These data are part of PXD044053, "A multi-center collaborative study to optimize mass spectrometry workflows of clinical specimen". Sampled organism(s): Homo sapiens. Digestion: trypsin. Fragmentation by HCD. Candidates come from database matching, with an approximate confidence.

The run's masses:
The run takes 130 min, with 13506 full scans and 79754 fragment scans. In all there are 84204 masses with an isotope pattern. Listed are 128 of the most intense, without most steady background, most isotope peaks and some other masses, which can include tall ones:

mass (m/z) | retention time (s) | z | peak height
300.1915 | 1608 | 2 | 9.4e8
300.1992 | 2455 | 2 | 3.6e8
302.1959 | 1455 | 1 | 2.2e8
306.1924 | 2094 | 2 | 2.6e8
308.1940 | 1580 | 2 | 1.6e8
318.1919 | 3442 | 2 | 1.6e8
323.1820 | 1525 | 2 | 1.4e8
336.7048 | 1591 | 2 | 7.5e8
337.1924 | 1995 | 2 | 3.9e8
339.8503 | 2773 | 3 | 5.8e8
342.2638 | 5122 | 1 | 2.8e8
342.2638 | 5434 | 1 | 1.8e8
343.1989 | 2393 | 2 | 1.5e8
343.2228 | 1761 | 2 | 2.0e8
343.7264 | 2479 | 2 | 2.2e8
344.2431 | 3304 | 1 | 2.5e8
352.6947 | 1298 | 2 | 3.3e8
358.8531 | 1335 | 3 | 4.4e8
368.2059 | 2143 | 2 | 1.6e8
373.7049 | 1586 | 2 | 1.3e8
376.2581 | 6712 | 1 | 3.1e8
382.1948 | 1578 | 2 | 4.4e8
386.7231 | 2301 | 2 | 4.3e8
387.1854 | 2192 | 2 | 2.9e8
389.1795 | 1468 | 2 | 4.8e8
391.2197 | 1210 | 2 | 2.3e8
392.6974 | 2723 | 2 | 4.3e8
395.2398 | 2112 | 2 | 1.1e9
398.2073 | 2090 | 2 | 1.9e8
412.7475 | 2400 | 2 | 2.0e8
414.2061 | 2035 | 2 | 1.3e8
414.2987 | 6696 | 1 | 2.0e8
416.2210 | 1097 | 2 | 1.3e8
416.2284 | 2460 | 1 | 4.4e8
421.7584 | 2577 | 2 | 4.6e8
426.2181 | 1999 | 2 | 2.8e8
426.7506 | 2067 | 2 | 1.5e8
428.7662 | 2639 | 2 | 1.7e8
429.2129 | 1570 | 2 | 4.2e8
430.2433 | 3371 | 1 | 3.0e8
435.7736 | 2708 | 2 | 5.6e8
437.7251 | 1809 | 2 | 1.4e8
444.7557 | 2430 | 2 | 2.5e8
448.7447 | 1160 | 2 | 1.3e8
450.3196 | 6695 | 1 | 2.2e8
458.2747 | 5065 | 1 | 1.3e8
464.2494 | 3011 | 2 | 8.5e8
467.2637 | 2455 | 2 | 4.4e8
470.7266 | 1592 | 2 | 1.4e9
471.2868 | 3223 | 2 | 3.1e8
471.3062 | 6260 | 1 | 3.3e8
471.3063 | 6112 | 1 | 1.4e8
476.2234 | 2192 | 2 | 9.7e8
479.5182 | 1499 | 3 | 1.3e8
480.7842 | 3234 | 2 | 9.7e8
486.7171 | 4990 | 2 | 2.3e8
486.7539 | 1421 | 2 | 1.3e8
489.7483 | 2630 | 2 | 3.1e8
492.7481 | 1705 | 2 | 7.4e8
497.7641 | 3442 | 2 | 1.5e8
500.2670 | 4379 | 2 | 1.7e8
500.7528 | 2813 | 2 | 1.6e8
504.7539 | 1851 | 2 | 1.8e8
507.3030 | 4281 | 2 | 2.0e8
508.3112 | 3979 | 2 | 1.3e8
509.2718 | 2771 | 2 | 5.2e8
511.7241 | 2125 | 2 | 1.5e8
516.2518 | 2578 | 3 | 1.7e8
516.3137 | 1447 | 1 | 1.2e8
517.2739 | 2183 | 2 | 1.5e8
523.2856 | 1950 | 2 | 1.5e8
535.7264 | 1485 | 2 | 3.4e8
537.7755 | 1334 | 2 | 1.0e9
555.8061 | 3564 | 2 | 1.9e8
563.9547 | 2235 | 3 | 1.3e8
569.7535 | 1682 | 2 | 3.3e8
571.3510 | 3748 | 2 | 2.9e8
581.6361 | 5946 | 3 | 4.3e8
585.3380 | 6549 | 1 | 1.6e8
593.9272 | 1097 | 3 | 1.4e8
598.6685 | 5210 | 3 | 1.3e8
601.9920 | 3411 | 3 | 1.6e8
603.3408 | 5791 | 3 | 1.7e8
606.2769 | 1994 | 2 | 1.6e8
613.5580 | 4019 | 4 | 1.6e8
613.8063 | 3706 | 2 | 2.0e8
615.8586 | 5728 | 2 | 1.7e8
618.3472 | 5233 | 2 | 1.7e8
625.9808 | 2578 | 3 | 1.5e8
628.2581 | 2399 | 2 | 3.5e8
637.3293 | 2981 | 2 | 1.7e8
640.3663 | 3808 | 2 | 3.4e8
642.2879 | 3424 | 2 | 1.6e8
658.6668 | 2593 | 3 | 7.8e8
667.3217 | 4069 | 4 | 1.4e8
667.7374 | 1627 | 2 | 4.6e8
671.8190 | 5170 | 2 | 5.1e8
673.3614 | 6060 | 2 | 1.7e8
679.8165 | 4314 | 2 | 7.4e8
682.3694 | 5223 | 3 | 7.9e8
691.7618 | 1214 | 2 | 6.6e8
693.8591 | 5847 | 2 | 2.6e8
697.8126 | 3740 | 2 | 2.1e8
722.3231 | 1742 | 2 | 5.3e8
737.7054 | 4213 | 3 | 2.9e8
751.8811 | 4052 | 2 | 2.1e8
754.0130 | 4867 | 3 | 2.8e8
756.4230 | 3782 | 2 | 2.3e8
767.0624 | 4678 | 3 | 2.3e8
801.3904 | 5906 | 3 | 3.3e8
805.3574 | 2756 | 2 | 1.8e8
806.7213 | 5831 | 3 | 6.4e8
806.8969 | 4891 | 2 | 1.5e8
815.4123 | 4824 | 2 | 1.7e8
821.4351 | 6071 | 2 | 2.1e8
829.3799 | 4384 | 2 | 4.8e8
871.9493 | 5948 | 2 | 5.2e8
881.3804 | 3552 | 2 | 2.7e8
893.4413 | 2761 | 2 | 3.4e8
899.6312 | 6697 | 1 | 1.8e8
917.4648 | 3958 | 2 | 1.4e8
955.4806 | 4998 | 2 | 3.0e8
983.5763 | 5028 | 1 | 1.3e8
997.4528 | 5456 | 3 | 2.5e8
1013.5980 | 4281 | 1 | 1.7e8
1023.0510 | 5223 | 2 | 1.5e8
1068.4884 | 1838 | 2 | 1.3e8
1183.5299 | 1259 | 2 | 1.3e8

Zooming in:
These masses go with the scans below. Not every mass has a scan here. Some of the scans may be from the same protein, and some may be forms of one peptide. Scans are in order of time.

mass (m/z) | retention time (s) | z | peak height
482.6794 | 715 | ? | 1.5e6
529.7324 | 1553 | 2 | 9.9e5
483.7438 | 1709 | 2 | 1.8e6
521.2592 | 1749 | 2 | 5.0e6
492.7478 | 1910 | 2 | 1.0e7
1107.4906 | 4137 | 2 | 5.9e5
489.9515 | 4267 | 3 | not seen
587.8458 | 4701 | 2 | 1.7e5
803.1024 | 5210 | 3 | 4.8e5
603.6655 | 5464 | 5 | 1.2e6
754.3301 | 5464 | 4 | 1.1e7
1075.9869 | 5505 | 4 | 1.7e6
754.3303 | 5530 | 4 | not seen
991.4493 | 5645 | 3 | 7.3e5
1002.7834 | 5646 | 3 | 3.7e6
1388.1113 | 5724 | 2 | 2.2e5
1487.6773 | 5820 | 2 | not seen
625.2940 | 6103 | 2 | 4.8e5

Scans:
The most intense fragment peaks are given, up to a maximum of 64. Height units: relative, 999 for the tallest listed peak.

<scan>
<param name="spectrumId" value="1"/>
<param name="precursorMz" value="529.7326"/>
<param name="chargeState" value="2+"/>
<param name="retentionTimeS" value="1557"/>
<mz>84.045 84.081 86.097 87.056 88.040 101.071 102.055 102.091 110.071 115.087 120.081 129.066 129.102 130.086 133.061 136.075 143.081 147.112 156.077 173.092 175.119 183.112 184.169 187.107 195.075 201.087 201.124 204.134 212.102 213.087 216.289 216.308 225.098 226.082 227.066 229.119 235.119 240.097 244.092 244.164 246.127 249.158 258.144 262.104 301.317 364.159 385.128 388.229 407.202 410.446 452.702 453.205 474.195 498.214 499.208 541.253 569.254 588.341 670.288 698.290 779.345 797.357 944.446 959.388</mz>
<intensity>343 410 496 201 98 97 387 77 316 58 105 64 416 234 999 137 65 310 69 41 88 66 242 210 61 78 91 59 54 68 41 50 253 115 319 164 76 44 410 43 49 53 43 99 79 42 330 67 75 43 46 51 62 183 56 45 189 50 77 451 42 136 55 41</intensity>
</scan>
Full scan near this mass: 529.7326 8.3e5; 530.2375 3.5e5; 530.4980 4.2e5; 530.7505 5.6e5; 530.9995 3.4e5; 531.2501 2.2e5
Assignments: y1 (133.061); y2 (262.104); b2 (225.098); b3 (385.128); b4 (498.214); b5 (569.254); b6 (698.290); b7 (797.357); y2-H2O (244.092); b7-H2O (779.345); a5 (541.253); imm E-H2O (84.045); imm L/I (86.097); imm N (87.056); imm E (102.055); imm H (110.071)
Leading candidate: SHC(+57.02)IAEVEN (0.99)
Protein: Albumin (ALB, P02768)

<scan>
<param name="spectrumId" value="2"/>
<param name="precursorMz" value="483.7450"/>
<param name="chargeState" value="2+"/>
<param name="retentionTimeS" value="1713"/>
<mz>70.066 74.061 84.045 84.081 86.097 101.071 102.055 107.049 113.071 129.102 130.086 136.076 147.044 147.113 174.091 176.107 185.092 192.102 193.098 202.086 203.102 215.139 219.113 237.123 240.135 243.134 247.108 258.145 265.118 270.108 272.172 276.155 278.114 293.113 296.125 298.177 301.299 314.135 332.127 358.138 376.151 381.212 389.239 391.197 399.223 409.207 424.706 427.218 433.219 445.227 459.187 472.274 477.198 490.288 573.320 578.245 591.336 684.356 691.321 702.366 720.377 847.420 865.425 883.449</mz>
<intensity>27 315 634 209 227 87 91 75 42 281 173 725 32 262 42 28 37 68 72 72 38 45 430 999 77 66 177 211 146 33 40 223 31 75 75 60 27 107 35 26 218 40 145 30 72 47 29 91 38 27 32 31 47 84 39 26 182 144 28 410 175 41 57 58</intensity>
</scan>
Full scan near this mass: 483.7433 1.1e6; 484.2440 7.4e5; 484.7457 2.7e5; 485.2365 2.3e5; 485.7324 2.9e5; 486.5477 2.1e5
Assignments: y1 (147.113); y2 (276.155); y3 (389.239); y4 (490.288); y5 (591.336); y6 (702.366); y7 (865.425); y7++ (433.219); b2 (265.118); b3 (376.151); b4 (477.198); b5 (578.245); y1-H2O (129.102); y1-NH3 (130.086); y2-H2O (258.145); y4-H2O (472.274); y5-H2O (573.320); y6-H2O (684.356); y7-H2O (847.420); y7-NH3++ (424.706); b2-H2O (247.108); b3-H2O (358.138); b4-H2O (459.187); a1 (74.061); a2 (237.123); int TT-H2O (185.092); int TT (203.102); int TL (215.139); int LE (243.134); int E(-18.01)TT-H2O (296.125); int E(-18.01)TT (314.135); int E(-18.01)TTL (427.218); int TTLE (445.227); imm E-H2O (84.045); imm K-NH3 (84.081); imm L/I (86.097); imm E (102.055); imm Y (136.076)
Leading candidate: TYE(-18.01)TTLEK (0.90)
Protein: Albumin (ALB, P02768)

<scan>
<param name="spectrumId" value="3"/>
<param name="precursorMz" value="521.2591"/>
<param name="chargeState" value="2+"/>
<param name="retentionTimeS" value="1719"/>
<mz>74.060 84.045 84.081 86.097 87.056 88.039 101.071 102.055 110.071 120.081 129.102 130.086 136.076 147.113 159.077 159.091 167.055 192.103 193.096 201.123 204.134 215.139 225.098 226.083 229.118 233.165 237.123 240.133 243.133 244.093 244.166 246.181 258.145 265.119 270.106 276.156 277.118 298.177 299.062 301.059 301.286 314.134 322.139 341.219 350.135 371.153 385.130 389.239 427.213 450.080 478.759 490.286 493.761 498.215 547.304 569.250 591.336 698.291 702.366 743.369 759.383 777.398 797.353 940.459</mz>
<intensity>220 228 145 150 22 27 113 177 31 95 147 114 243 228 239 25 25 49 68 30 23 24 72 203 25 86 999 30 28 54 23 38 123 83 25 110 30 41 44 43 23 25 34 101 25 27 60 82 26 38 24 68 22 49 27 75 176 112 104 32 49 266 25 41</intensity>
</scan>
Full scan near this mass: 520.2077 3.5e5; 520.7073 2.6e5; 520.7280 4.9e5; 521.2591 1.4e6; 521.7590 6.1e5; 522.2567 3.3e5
Relative to scan 2, this peptide measures about 75.03 Da heavier. Shared peaks include that scan's b2, y1, y2, y3, y4 and y5. Shifted by that mass: that scan's y6 to 777.398, y7 to 940.459.
Assignments: y1 (147.113); y2 (276.156); y3 (389.239); y4 (490.286); y5 (591.336); y6 (777.398); y7 (940.459); b2 (265.119); y1-H2O (129.102); y1-NH3 (130.086); y2-H2O (258.145); y6-H2O (759.383); a1 (74.060); a2 (237.123); int TL (215.139); int LE (243.133); int YE(+57.02)-CO (322.139); int YE(+57.02) (350.135); imm E-H2O (84.045); imm K-NH3 (84.081); imm L/I (86.097); imm E (102.055); imm Y (136.076)
Leading candidate: TYE(+57.02)TTLEK (0.90)
Protein: Albumin (ALB, P02768)

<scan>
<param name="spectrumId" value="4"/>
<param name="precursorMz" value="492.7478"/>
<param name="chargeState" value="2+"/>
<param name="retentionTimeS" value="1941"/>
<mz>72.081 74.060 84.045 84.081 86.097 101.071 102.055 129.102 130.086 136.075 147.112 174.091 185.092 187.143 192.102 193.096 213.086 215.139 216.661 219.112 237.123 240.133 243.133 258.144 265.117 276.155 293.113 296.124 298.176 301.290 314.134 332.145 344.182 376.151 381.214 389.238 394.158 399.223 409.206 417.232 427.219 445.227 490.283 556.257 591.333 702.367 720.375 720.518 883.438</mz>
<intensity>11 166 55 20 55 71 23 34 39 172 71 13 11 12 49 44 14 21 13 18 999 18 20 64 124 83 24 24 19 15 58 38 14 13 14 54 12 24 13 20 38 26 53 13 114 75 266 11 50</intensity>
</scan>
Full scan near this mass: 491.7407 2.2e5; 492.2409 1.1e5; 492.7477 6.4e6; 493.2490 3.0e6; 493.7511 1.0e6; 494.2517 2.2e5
Compared with scan 3, this peptide measures about 57.02 Da lighter. Shared peaks include scan 3's b2, y1, y2, y3, y4 and y5. Moved by the same mass: scan 3's y6 to 720.375, y7 to 883.438.
Assignments: y1 (147.112); y2 (276.155); y3 (389.238); y4 (490.283); y5 (591.333); y6 (720.375); y7 (883.438); b2 (265.117); b3 (394.158); y1-H2O (129.102); y1-NH3 (130.086); y2-H2O (258.144); y6-H2O (702.367); b3-H2O (376.151); a1 (74.060); a2 (237.123); int TL-CO (187.143); int TL (215.139); int LE (243.133); int YE (293.113); int ETT-H2O (314.134); int ETT (332.145); int TLE (344.182); int ETTL (445.227); imm E-H2O (84.045); imm K-NH3 (84.081); imm L/I (86.097); imm E (102.055); imm Y (136.075)
Leading candidate: TYETTLEK (0.99)
Protein: Albumin (ALB, P02768)

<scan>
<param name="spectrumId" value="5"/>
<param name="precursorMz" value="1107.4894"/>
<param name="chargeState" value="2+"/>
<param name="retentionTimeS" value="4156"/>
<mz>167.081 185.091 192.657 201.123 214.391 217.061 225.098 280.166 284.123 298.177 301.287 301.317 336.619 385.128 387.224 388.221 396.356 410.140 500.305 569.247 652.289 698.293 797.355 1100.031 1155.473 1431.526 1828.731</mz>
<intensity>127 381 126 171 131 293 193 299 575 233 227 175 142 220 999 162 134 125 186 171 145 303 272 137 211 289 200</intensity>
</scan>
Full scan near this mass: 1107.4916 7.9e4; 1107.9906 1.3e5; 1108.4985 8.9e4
Relative to scan 1, this peptide measures about 1155.51 Da heavier. The peaks in common include scan 1's b2, b3, b5, b6 and b7.
Assignments: y4 (387.224); y5 (500.305); b2 (225.098); b3 (385.128); b5 (569.247); b6 (698.293); b7 (797.355); b10 (1155.473); b12 (1431.526); int PS-H2O (167.081); int PS (185.091); int SL (201.123); int LPS-H2O (280.166); int PAD (284.123); int LPS (298.177)
Leading candidate: SHC(+57.02)IAEVENDEM(+15.99)PADLPSLA (0.90)
Protein: Albumin (ALB, P02768)

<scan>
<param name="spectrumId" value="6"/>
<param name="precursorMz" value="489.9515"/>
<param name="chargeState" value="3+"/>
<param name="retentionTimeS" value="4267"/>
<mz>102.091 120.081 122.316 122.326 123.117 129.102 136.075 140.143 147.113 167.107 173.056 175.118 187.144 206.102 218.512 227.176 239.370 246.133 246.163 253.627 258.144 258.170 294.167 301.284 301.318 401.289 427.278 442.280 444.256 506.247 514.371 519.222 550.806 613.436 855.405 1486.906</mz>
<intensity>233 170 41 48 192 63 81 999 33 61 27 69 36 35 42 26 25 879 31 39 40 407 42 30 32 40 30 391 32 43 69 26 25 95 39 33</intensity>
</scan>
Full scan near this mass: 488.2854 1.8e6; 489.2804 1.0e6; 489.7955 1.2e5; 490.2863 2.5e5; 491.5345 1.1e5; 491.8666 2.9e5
Assignments: y1 (175.118); y3 (401.289); y4 (514.371); y5 (613.436); b2 (294.167); b4 (506.247); b4++ (253.627); b7 (855.405); imm Y (136.075)
Leading candidate: RHPDYSVVLLLR (0.90)
Protein: Albumin (ALB, P02768)

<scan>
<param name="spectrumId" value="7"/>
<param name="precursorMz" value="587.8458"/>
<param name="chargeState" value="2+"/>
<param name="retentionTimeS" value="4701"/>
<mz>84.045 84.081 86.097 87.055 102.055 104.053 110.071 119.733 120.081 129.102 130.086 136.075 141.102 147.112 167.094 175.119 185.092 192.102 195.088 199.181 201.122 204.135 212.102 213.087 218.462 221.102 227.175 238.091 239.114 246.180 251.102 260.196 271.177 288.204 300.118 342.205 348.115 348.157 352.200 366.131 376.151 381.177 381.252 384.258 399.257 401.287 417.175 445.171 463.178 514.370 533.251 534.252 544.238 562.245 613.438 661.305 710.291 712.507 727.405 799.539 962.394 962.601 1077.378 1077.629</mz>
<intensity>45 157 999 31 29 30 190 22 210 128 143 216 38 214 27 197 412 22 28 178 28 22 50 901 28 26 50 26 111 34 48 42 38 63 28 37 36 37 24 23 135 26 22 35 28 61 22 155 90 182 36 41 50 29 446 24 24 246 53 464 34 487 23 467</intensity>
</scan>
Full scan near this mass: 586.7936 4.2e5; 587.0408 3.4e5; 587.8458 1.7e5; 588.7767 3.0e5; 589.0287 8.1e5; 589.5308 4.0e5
Relative to scan 6, this peptide measures about 293.16 Da lighter. The peaks in common include scan 6's y1, y3, y4 and y5. Moved by the same mass: that scan's b4 to 213.087 (b2 here), b7 to 562.245 (b5 here).
Assignments: y1 (175.119); y2 (288.204); y3 (401.287); y4 (514.370); y5 (613.438); y6 (712.507); y7 (799.539); y8 (962.601); y9 (1077.629); b2 (213.087); b3 (376.151); b4 (463.178); b5 (562.245); y2-NH3 (271.177); y3-NH3 (384.258); b4-H2O (445.171); b5-H2O (544.238); a2 (185.092); a3 (348.157); a5 (534.252); int LL-CO (199.181); int LL (227.175); int YS (251.102); int DYS (366.131); int SVVL (399.257); imm L/I (86.097); imm Y (136.075)
Leading candidate: PDYSVVLLLR (0.99)
Protein: Albumin (ALB, P02768)

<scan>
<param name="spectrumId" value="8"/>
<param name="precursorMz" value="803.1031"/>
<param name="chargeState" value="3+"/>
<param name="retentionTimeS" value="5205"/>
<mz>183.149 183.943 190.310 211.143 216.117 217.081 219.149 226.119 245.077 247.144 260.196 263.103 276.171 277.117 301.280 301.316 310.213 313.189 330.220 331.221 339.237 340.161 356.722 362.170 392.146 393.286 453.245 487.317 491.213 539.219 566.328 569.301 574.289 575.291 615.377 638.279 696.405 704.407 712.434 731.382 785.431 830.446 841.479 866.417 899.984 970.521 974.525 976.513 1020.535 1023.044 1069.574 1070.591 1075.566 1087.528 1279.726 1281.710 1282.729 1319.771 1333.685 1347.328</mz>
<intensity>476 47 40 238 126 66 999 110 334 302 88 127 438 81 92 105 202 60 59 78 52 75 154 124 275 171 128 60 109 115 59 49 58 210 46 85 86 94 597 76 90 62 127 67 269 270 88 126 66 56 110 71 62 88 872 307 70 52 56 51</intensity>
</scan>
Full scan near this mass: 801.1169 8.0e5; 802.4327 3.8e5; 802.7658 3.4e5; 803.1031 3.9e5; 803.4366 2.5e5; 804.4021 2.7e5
Assignments: y2 (260.196); y4 (487.317); y5 (615.377); y6 (712.434); y6++ (356.722); y7 (841.479); y8 (970.521); y9 (1069.574); y11 (1279.726); y12++ (704.407); y15++ (899.984); y17++ (1023.044); int PLV (310.213); int KPL (339.237); int PQN (340.161); int VFD (362.170); int FDE (392.146); int PQNL (453.245); int VFDE (491.213); int PQNLI (566.328)
Leading candidate: YAKVFDEFKPLVEEPQNLIK (0.99)
Protein: Albumin (ALB, P02768)

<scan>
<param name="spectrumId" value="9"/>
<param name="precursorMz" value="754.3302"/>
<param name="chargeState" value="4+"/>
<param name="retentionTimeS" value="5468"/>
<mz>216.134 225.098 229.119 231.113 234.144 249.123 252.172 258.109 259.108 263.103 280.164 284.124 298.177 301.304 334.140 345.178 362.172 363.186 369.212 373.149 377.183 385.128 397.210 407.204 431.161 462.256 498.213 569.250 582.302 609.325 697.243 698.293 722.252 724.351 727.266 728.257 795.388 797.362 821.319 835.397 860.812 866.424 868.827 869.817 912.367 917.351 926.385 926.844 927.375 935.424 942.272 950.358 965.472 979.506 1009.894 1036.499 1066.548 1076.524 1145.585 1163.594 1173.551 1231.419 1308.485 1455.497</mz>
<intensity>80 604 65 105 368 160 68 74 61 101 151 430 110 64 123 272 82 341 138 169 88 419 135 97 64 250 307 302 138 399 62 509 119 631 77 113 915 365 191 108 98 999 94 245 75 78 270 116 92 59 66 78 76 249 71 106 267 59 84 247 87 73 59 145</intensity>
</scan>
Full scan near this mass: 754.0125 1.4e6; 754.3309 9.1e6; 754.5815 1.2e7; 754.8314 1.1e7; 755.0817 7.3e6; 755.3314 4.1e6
Compared with scan 5, the neutral mass is about 800.33 Da heavier. Recurring here: that scan's b2, b3, b5, b6 and b7.
Assignments: y2 (234.144); y3 (363.186); y4 (462.256); y5 (609.325); y6 (724.351); y7 (795.388); y8 (866.424); y9 (979.506); y10 (1066.548); y11 (1163.594); y11++ (582.302); b2 (225.098); b3 (385.128); b4 (498.213); b5 (569.250); b6 (698.293); b7 (797.362); b11 (1308.485); b12 (1455.497); b12++ (728.257); b15++ (869.817); y2-H2O (216.134); y3-H2O (345.178); y11-H2O (1145.585); b15-H2O++ (860.812); b16-H2O++ (917.351); b18-NH3++ (1009.894); int EV (229.119); int AAD (258.109); int DF (263.103); int LPS-H2O (280.164); int PAD (284.124); int LPS (298.177); int ADF (334.140); int DFV (362.172); int PSLA (369.212); int PADL (397.210); int M(+15.99)PAD (431.161)
Leading candidate: SHC(+57.02)IAEVENDEM(+15.99)PADLPSLAADFVESK with an aluminium ion in place of three protons (+23.958 Da); the site is not settled (0.90)
Protein: Albumin (ALB, P02768)

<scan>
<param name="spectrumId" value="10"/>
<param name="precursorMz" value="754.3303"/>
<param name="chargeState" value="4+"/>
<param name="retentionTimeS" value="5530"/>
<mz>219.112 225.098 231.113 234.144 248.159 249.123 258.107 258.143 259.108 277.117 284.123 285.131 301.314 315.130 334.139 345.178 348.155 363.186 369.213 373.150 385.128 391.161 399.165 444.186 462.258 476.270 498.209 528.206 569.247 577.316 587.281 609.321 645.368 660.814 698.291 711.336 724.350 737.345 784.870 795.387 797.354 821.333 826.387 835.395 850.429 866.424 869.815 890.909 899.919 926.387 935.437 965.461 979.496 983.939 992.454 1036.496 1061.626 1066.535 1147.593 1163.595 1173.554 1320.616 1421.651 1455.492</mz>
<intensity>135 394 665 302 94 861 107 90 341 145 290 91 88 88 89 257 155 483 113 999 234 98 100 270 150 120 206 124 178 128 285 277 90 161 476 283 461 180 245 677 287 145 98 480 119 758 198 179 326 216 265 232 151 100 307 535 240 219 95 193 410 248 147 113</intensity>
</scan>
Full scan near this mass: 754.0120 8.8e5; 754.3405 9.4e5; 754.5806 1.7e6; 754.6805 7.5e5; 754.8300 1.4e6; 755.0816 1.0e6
Same precursor as scan 9. A modification may sit on another residue here, which would move the fragments between the two sites. The peaks in common include scan 9's y4, y5, y6, y7, y8, y9, y10 and y11.
Assignments: y2 (234.144); y3 (363.186); y4 (462.258); y5 (609.321); y6 (724.350); y7 (795.387); y8 (866.424); y9 (979.496); y10 (1066.535); y11 (1163.595); b2 (225.098); b3 (385.128); b4 (498.209); b5 (569.247); b5++ (285.131); b6 (698.291); b7 (797.354); b12 (1455.492); b15++ (869.815); y3-H2O (345.178); int AAD (258.107); int PAD (284.123); int ADF (334.139); int PSLA (369.213)
Leading candidate: SHC(+57.02)IAEVENDEM(+15.99)PADLPSLAADFVESK plus an aluminium ion in place of three protons (+23.958 Da), site not determined (0.90)
Protein: Albumin (ALB, P02768)

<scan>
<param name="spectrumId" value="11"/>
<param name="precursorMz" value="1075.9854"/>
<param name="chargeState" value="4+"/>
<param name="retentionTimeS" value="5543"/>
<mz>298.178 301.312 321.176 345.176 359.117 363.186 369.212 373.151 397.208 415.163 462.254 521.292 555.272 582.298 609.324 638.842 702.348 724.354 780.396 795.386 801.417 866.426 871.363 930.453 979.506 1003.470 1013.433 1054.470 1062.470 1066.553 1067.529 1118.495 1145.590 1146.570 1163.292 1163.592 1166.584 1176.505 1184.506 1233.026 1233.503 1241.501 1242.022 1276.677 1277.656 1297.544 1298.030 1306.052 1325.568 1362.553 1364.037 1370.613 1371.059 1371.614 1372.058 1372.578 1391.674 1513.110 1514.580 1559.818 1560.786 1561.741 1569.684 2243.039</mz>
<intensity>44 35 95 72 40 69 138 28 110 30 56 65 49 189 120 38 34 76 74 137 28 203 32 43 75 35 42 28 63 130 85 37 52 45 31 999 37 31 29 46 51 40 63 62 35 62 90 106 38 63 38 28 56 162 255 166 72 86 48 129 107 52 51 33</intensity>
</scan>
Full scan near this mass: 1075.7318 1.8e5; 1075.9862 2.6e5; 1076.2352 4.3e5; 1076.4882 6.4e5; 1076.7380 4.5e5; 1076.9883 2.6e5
Assignments: y3 (363.186); y4 (462.254); y5 (609.324); y6 (724.354); y7 (795.386); y8 (866.426); y9 (979.506); y10 (1066.553); y11 (1163.592); y11++ (582.298); y12 (1276.677); y12++ (638.842); y15++ (780.396); b17++ (1054.470); b20++ (1233.503); b21++ (1298.030); b25++ (1513.110); y3-H2O (345.176); y11-H2O (1145.590); y11-NH3 (1146.570); b22-H2O++ (1362.553); int LPS (298.178); int END (359.117); int PSLA (369.212); int PADL (397.208)
Leading candidate: EC(+57.02)C(+57.02)EKPLLEKSHC(+57.02)IAEVENDEM(+15.99)PADLPSLAADFVESK with an aluminium ion in place of three protons (+23.958 Da); the site is not settled (0.35)
Protein: Albumin (ALB, P02768), if the peptide is right

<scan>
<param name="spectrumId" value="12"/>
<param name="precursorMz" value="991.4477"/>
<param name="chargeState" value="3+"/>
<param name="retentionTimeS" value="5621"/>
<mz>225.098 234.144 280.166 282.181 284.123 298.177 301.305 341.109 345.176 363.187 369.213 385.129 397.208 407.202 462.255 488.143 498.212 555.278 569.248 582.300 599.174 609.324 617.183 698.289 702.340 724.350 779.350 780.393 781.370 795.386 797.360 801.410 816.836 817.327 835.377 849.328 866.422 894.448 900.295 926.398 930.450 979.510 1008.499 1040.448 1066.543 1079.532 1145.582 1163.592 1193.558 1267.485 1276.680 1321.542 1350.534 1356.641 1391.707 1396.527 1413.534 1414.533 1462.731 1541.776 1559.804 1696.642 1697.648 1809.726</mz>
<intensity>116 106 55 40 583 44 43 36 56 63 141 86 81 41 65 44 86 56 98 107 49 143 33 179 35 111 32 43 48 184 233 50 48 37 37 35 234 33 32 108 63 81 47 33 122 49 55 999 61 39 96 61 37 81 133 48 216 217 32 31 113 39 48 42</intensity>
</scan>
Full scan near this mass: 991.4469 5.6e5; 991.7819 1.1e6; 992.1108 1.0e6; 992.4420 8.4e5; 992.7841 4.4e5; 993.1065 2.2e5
Relative to scan 9, the neutral mass is about 41.97 Da lighter. Shared peaks include scan 9's y5, y6, y7, y8, y9, y10, y11 and y11++. Moved by the same mass: that scan's b12 to 1413.534.
Assignments: y2 (234.144); y3 (363.187); y4 (462.255); y5 (609.324); y6 (724.350); y7 (795.386); y8 (866.422); y9 (979.510); y10 (1066.543); y11 (1163.592); y11++ (582.300); y12 (1276.680); y13 (1391.707); y14 (1462.731); y15 (1559.804); y15++ (780.393); b2 (225.098); b3 (385.129); b4 (498.212); b5 (569.248); b6 (698.289); b7 (797.360); b8 (926.398); b9 (1040.448); b12 (1413.534); b15 (1696.642); b16 (1809.726); y3-H2O (345.176); y11-H2O (1145.582); y15-H2O (1541.776); b7-H2O (779.350); b12-NH3 (1396.527); int LPS-H2O (280.166); int PAD (284.123); int LPS (298.177); int END(-18.01) (341.109); int PSLA (369.213); int PADL (397.208); int ND(-18.01)EM(+15.99) (488.143); int PSLAAD (555.278); b12 M+1 (1414.533); b15 M+1 (1697.648)
Leading candidate: SHC(+57.02)IAEVEND(-18.01)EM(+15.99)PADLPSLAADFVESK (0.65) or SHC(+57.02)IAEVENDE(-18.01)M(+15.99)PADLPSLAADFVESK (0.20)
Protein: Albumin (ALB, P02768)

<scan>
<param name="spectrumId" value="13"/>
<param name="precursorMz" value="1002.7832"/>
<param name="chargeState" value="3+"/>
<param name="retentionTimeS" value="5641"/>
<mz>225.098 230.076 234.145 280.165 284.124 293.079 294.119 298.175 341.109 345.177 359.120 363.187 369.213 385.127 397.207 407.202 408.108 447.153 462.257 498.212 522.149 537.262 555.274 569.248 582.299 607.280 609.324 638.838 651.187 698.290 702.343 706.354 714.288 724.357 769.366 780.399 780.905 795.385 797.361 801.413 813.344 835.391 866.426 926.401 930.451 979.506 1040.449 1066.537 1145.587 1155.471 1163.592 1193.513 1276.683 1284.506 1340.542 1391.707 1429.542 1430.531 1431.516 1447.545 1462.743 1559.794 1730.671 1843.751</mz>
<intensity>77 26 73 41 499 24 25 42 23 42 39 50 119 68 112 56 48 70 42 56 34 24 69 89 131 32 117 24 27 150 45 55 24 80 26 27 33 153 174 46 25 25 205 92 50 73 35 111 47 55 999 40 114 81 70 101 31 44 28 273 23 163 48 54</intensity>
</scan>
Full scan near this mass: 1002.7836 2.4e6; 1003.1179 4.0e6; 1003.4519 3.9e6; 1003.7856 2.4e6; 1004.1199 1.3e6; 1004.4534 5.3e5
Compared with scan 1, the neutral mass is about 1947.88 Da heavier. Shared peaks include scan 1's b2, b3, b4, b5, b6 and b7.
Assignments: y2 (234.145); y3 (363.187); y4 (462.257); y5 (609.324); y6 (724.357); y7 (795.385); y8 (866.426); y9 (979.506); y10 (1066.537); y11 (1163.592); y11++ (582.299); y12 (1276.683); y12++ (638.838); y13 (1391.707); y14 (1462.743); y15 (1559.794); y15++ (780.399); b2 (225.098); b3 (385.127); b4 (498.212); b5 (569.248); b6 (698.290); b7 (797.361); b8 (926.401); b9 (1040.449); b10 (1155.471); b11 (1284.506); b12 (1447.545); b15 (1730.671); b16 (1843.751); y3-H2O (345.177); y11-H2O (1145.587); b12-H2O (1429.542); b12-NH3 (1430.531); a7 (769.366); int ND (230.076); int LPS-H2O (280.165); int PAD (284.124); int EM(+31.99) (293.079); int LPS (298.175); int END-H2O (341.109); int END (359.120); int PSLA (369.213); int PADL (397.207); int DEM(+31.99) (408.108); int M(+31.99)PAD (447.153); int NDEM(+31.99) (522.149); int PSLAAD (555.274); y15++ M+1 (780.905)
Leading candidate: SHC(+57.02)IAEVENDEM(+31.99)PADLPSLAADFVESK (0.90)
Protein: Albumin (ALB, P02768)

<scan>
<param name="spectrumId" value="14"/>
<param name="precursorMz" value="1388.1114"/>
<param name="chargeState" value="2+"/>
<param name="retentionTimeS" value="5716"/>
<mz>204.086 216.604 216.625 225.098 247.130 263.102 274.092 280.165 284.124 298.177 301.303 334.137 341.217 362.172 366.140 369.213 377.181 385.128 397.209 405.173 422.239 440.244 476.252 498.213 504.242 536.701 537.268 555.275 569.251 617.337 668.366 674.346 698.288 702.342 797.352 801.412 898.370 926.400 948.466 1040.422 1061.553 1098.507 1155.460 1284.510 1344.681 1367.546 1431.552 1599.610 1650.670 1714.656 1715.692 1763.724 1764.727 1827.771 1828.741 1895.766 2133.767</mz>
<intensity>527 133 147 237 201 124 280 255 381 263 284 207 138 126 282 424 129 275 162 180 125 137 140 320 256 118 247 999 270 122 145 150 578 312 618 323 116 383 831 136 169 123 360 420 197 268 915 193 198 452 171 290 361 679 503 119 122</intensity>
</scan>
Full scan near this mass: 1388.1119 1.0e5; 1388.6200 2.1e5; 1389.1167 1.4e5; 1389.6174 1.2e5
Relative to scan 5, the neutral mass is about 561.24 Da heavier. Recurring here: scan 5's b2, b3, b5, b6, b7, b10 and b12. Shifted by that mass: scan 5's y4 to 948.466 (y9 here), y5 to 1061.553 (y10 here).
Assignments: y2 (247.130); y9 (948.466); y10 (1061.553); y13 (1344.681); b2 (225.098); b3 (385.128); b4 (498.213); b5 (569.251); b6 (698.288); b7 (797.352); b8 (926.400); b10 (1155.460); b11 (1284.510); b12 (1431.552); b14 (1599.610); b15 (1714.656); b16 (1827.771); b12-CH4SO (1367.546); b15-CH4SO (1650.670); int DF (263.102); int LPS-H2O (280.165); int PAD (284.124); int LPS (298.177); int ADF (334.137); int DFV (362.172); int PSLA (369.213); int PADL (397.209); int AADF (405.173); int PSLAAD (555.275)
Leading candidate: SHC(+57.02)IAEVENDEM(+15.99)PADLPSLAADFVE (0.99)
Protein: Albumin (ALB, P02768)

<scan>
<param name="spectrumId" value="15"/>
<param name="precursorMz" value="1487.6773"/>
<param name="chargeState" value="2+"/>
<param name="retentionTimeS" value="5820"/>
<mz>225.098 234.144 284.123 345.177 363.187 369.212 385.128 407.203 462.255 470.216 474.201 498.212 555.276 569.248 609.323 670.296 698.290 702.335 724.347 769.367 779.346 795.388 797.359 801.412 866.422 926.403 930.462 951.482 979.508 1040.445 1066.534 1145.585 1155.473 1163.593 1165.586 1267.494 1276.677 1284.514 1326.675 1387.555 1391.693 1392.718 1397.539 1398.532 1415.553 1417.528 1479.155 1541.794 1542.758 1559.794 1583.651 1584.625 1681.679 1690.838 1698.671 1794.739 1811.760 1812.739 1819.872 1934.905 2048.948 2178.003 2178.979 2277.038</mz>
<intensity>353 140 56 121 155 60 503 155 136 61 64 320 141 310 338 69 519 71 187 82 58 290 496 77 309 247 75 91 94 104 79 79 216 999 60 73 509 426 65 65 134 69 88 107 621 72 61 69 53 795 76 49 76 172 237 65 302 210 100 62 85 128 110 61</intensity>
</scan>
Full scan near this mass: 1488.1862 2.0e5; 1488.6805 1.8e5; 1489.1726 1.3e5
Relative to scan 13, the neutral mass is about 31.99 Da lighter. Recurring here: scan 13's y7, y8, y9, y10, y11, y12, y13 and y15. Moved by the same mass: scan 13's b12 to 1415.553, b15 to 1698.671, b16 to 1811.760.
Assignments: y2 (234.144); y3 (363.187); y4 (462.255); y5 (609.323); y6 (724.347); y7 (795.388); y8 (866.422); y9 (979.508); y10 (1066.534); y11 (1163.593); y12 (1276.677); y13 (1391.693); y15 (1559.794); y16 (1690.838); y17 (1819.872); y18 (1934.905); y19 (2048.948); y20 (2178.003); y21 (2277.038); b2 (225.098); b3 (385.128); b4 (498.212); b5 (569.248); b6 (698.290); b7 (797.359); b8 (926.403); b9 (1040.445); b10 (1155.473); b11 (1284.514); b12 (1415.553); b14 (1583.651); b15 (1698.671); b16 (1811.760); y3-H2O (345.177); y11-H2O (1145.585); y15-H2O (1541.794); y15-NH3 (1542.758); b7-H2O (779.346); b11-NH3 (1267.494); b12-H2O (1397.539); b12-NH3 (1398.532); b16-NH3 (1794.739); a4 (470.216); a6 (670.296); a7 (769.367); a12 (1387.555); prec-NH3++ (1479.155); int PAD (284.123); int PSLA (369.212); int C(+57.02)IAE (474.201); int PSLAAD (555.276)
Leading candidate: SHC(+57.02)IAEVENDEMPADLPSLAADFVESK (0.99)
Protein: Albumin (ALB, P02768)

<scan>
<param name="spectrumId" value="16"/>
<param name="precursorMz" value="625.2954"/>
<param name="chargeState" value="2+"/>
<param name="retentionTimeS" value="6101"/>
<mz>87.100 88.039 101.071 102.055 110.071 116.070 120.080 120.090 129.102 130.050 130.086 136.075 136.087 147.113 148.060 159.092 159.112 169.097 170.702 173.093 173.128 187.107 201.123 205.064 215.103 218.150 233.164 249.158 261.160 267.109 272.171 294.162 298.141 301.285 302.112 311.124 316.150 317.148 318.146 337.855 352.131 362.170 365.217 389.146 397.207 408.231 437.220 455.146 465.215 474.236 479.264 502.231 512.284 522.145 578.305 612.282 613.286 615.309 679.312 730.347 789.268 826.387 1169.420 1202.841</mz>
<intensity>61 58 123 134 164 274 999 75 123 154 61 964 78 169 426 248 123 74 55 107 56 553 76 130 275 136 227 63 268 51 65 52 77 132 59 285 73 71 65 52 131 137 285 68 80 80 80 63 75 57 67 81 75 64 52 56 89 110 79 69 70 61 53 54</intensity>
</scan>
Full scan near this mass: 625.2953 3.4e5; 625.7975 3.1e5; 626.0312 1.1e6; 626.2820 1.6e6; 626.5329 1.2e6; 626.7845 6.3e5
Assignments: y1 (148.060); y2 (311.124); b2 (215.103); b3 (362.170); b6 (679.312); b7 (826.387); y1-H2O (130.050); b6-CH4SO (615.309); a1 (88.039); a2 (187.107); int GM(+15.99) (205.064); int FL-CO (233.164); int FL (261.160); int LGM(+15.99) (318.146); int GM(+15.99)F (352.131); int FLGM(+15.99) (465.215); imm E (102.055); imm F (120.080); imm Y (136.075)
Leading candidate: DVFLGM(+15.99)FLYE (0.99)
Protein: Albumin (ALB, P02768)

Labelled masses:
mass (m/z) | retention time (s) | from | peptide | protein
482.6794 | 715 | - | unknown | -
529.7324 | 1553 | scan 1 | SHC(+57.02)IAEVEN | ALB
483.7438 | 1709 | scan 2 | TYE(-18.01)TTLEK | ALB
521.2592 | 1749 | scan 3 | TYE(+57.02)TTLEK | ALB
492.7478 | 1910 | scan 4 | TYETTLEK | ALB
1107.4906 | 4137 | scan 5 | SHC(+57.02)IAEVENDEM(+15.99)PADLPSLA | ALB
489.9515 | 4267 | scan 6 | RHPDYSVVLLLR | ALB
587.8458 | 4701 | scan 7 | PDYSVVLLLR | ALB
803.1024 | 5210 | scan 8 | YAKVFDEFKPLVEEPQNLIK | ALB
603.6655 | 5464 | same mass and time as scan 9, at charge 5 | SHC(+57.02)IAEVENDEM(+15.99)PADLPSLAADFVESK and an aluminium ion in place of three protons (+23.958 Da), position not fixed by the fragments | ALB
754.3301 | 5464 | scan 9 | SHC(+57.02)IAEVENDEM(+15.99)PADLPSLAADFVESK, carrying an aluminium ion in place of three protons (+23.958 Da) at an undetermined site | ALB
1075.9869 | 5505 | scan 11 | EC(+57.02)C(+57.02)EKPLLEKSHC(+57.02)IAEVENDEM(+15.99)PADLPSLAADFVESK plus an aluminium ion in place of three protons (+23.958 Da), site not determined (only a guess) | ALB, if the peptide is right
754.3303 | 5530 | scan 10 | SHC(+57.02)IAEVENDEM(+15.99)PADLPSLAADFVESK + an aluminium ion in place of three protons (+23.958 Da) (site open) | ALB
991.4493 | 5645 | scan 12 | SHC(+57.02)IAEVEND(-18.01)EM(+15.99)PADLPSLAADFVESK (site uncertain) | ALB
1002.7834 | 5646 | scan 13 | SHC(+57.02)IAEVENDEM(+31.99)PADLPSLAADFVESK | ALB
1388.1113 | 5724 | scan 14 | SHC(+57.02)IAEVENDEM(+15.99)PADLPSLAADFVE | ALB
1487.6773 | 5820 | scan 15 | SHC(+57.02)IAEVENDEMPADLPSLAADFVESK | ALB
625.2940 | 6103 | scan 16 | DVFLGM(+15.99)FLYE | ALB

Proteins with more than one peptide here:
- Scans 1, 2, 3, 4, 5, 6, 7, 8, 9, 10, 12, 13, 14, 15 and 16: 9 peptides of Albumin (ALB, P02768). These scans cover residues 311-337, 348-357, 361-372, 376-383 and 394-413 of its 609 residues. Scan 11 may belong here too.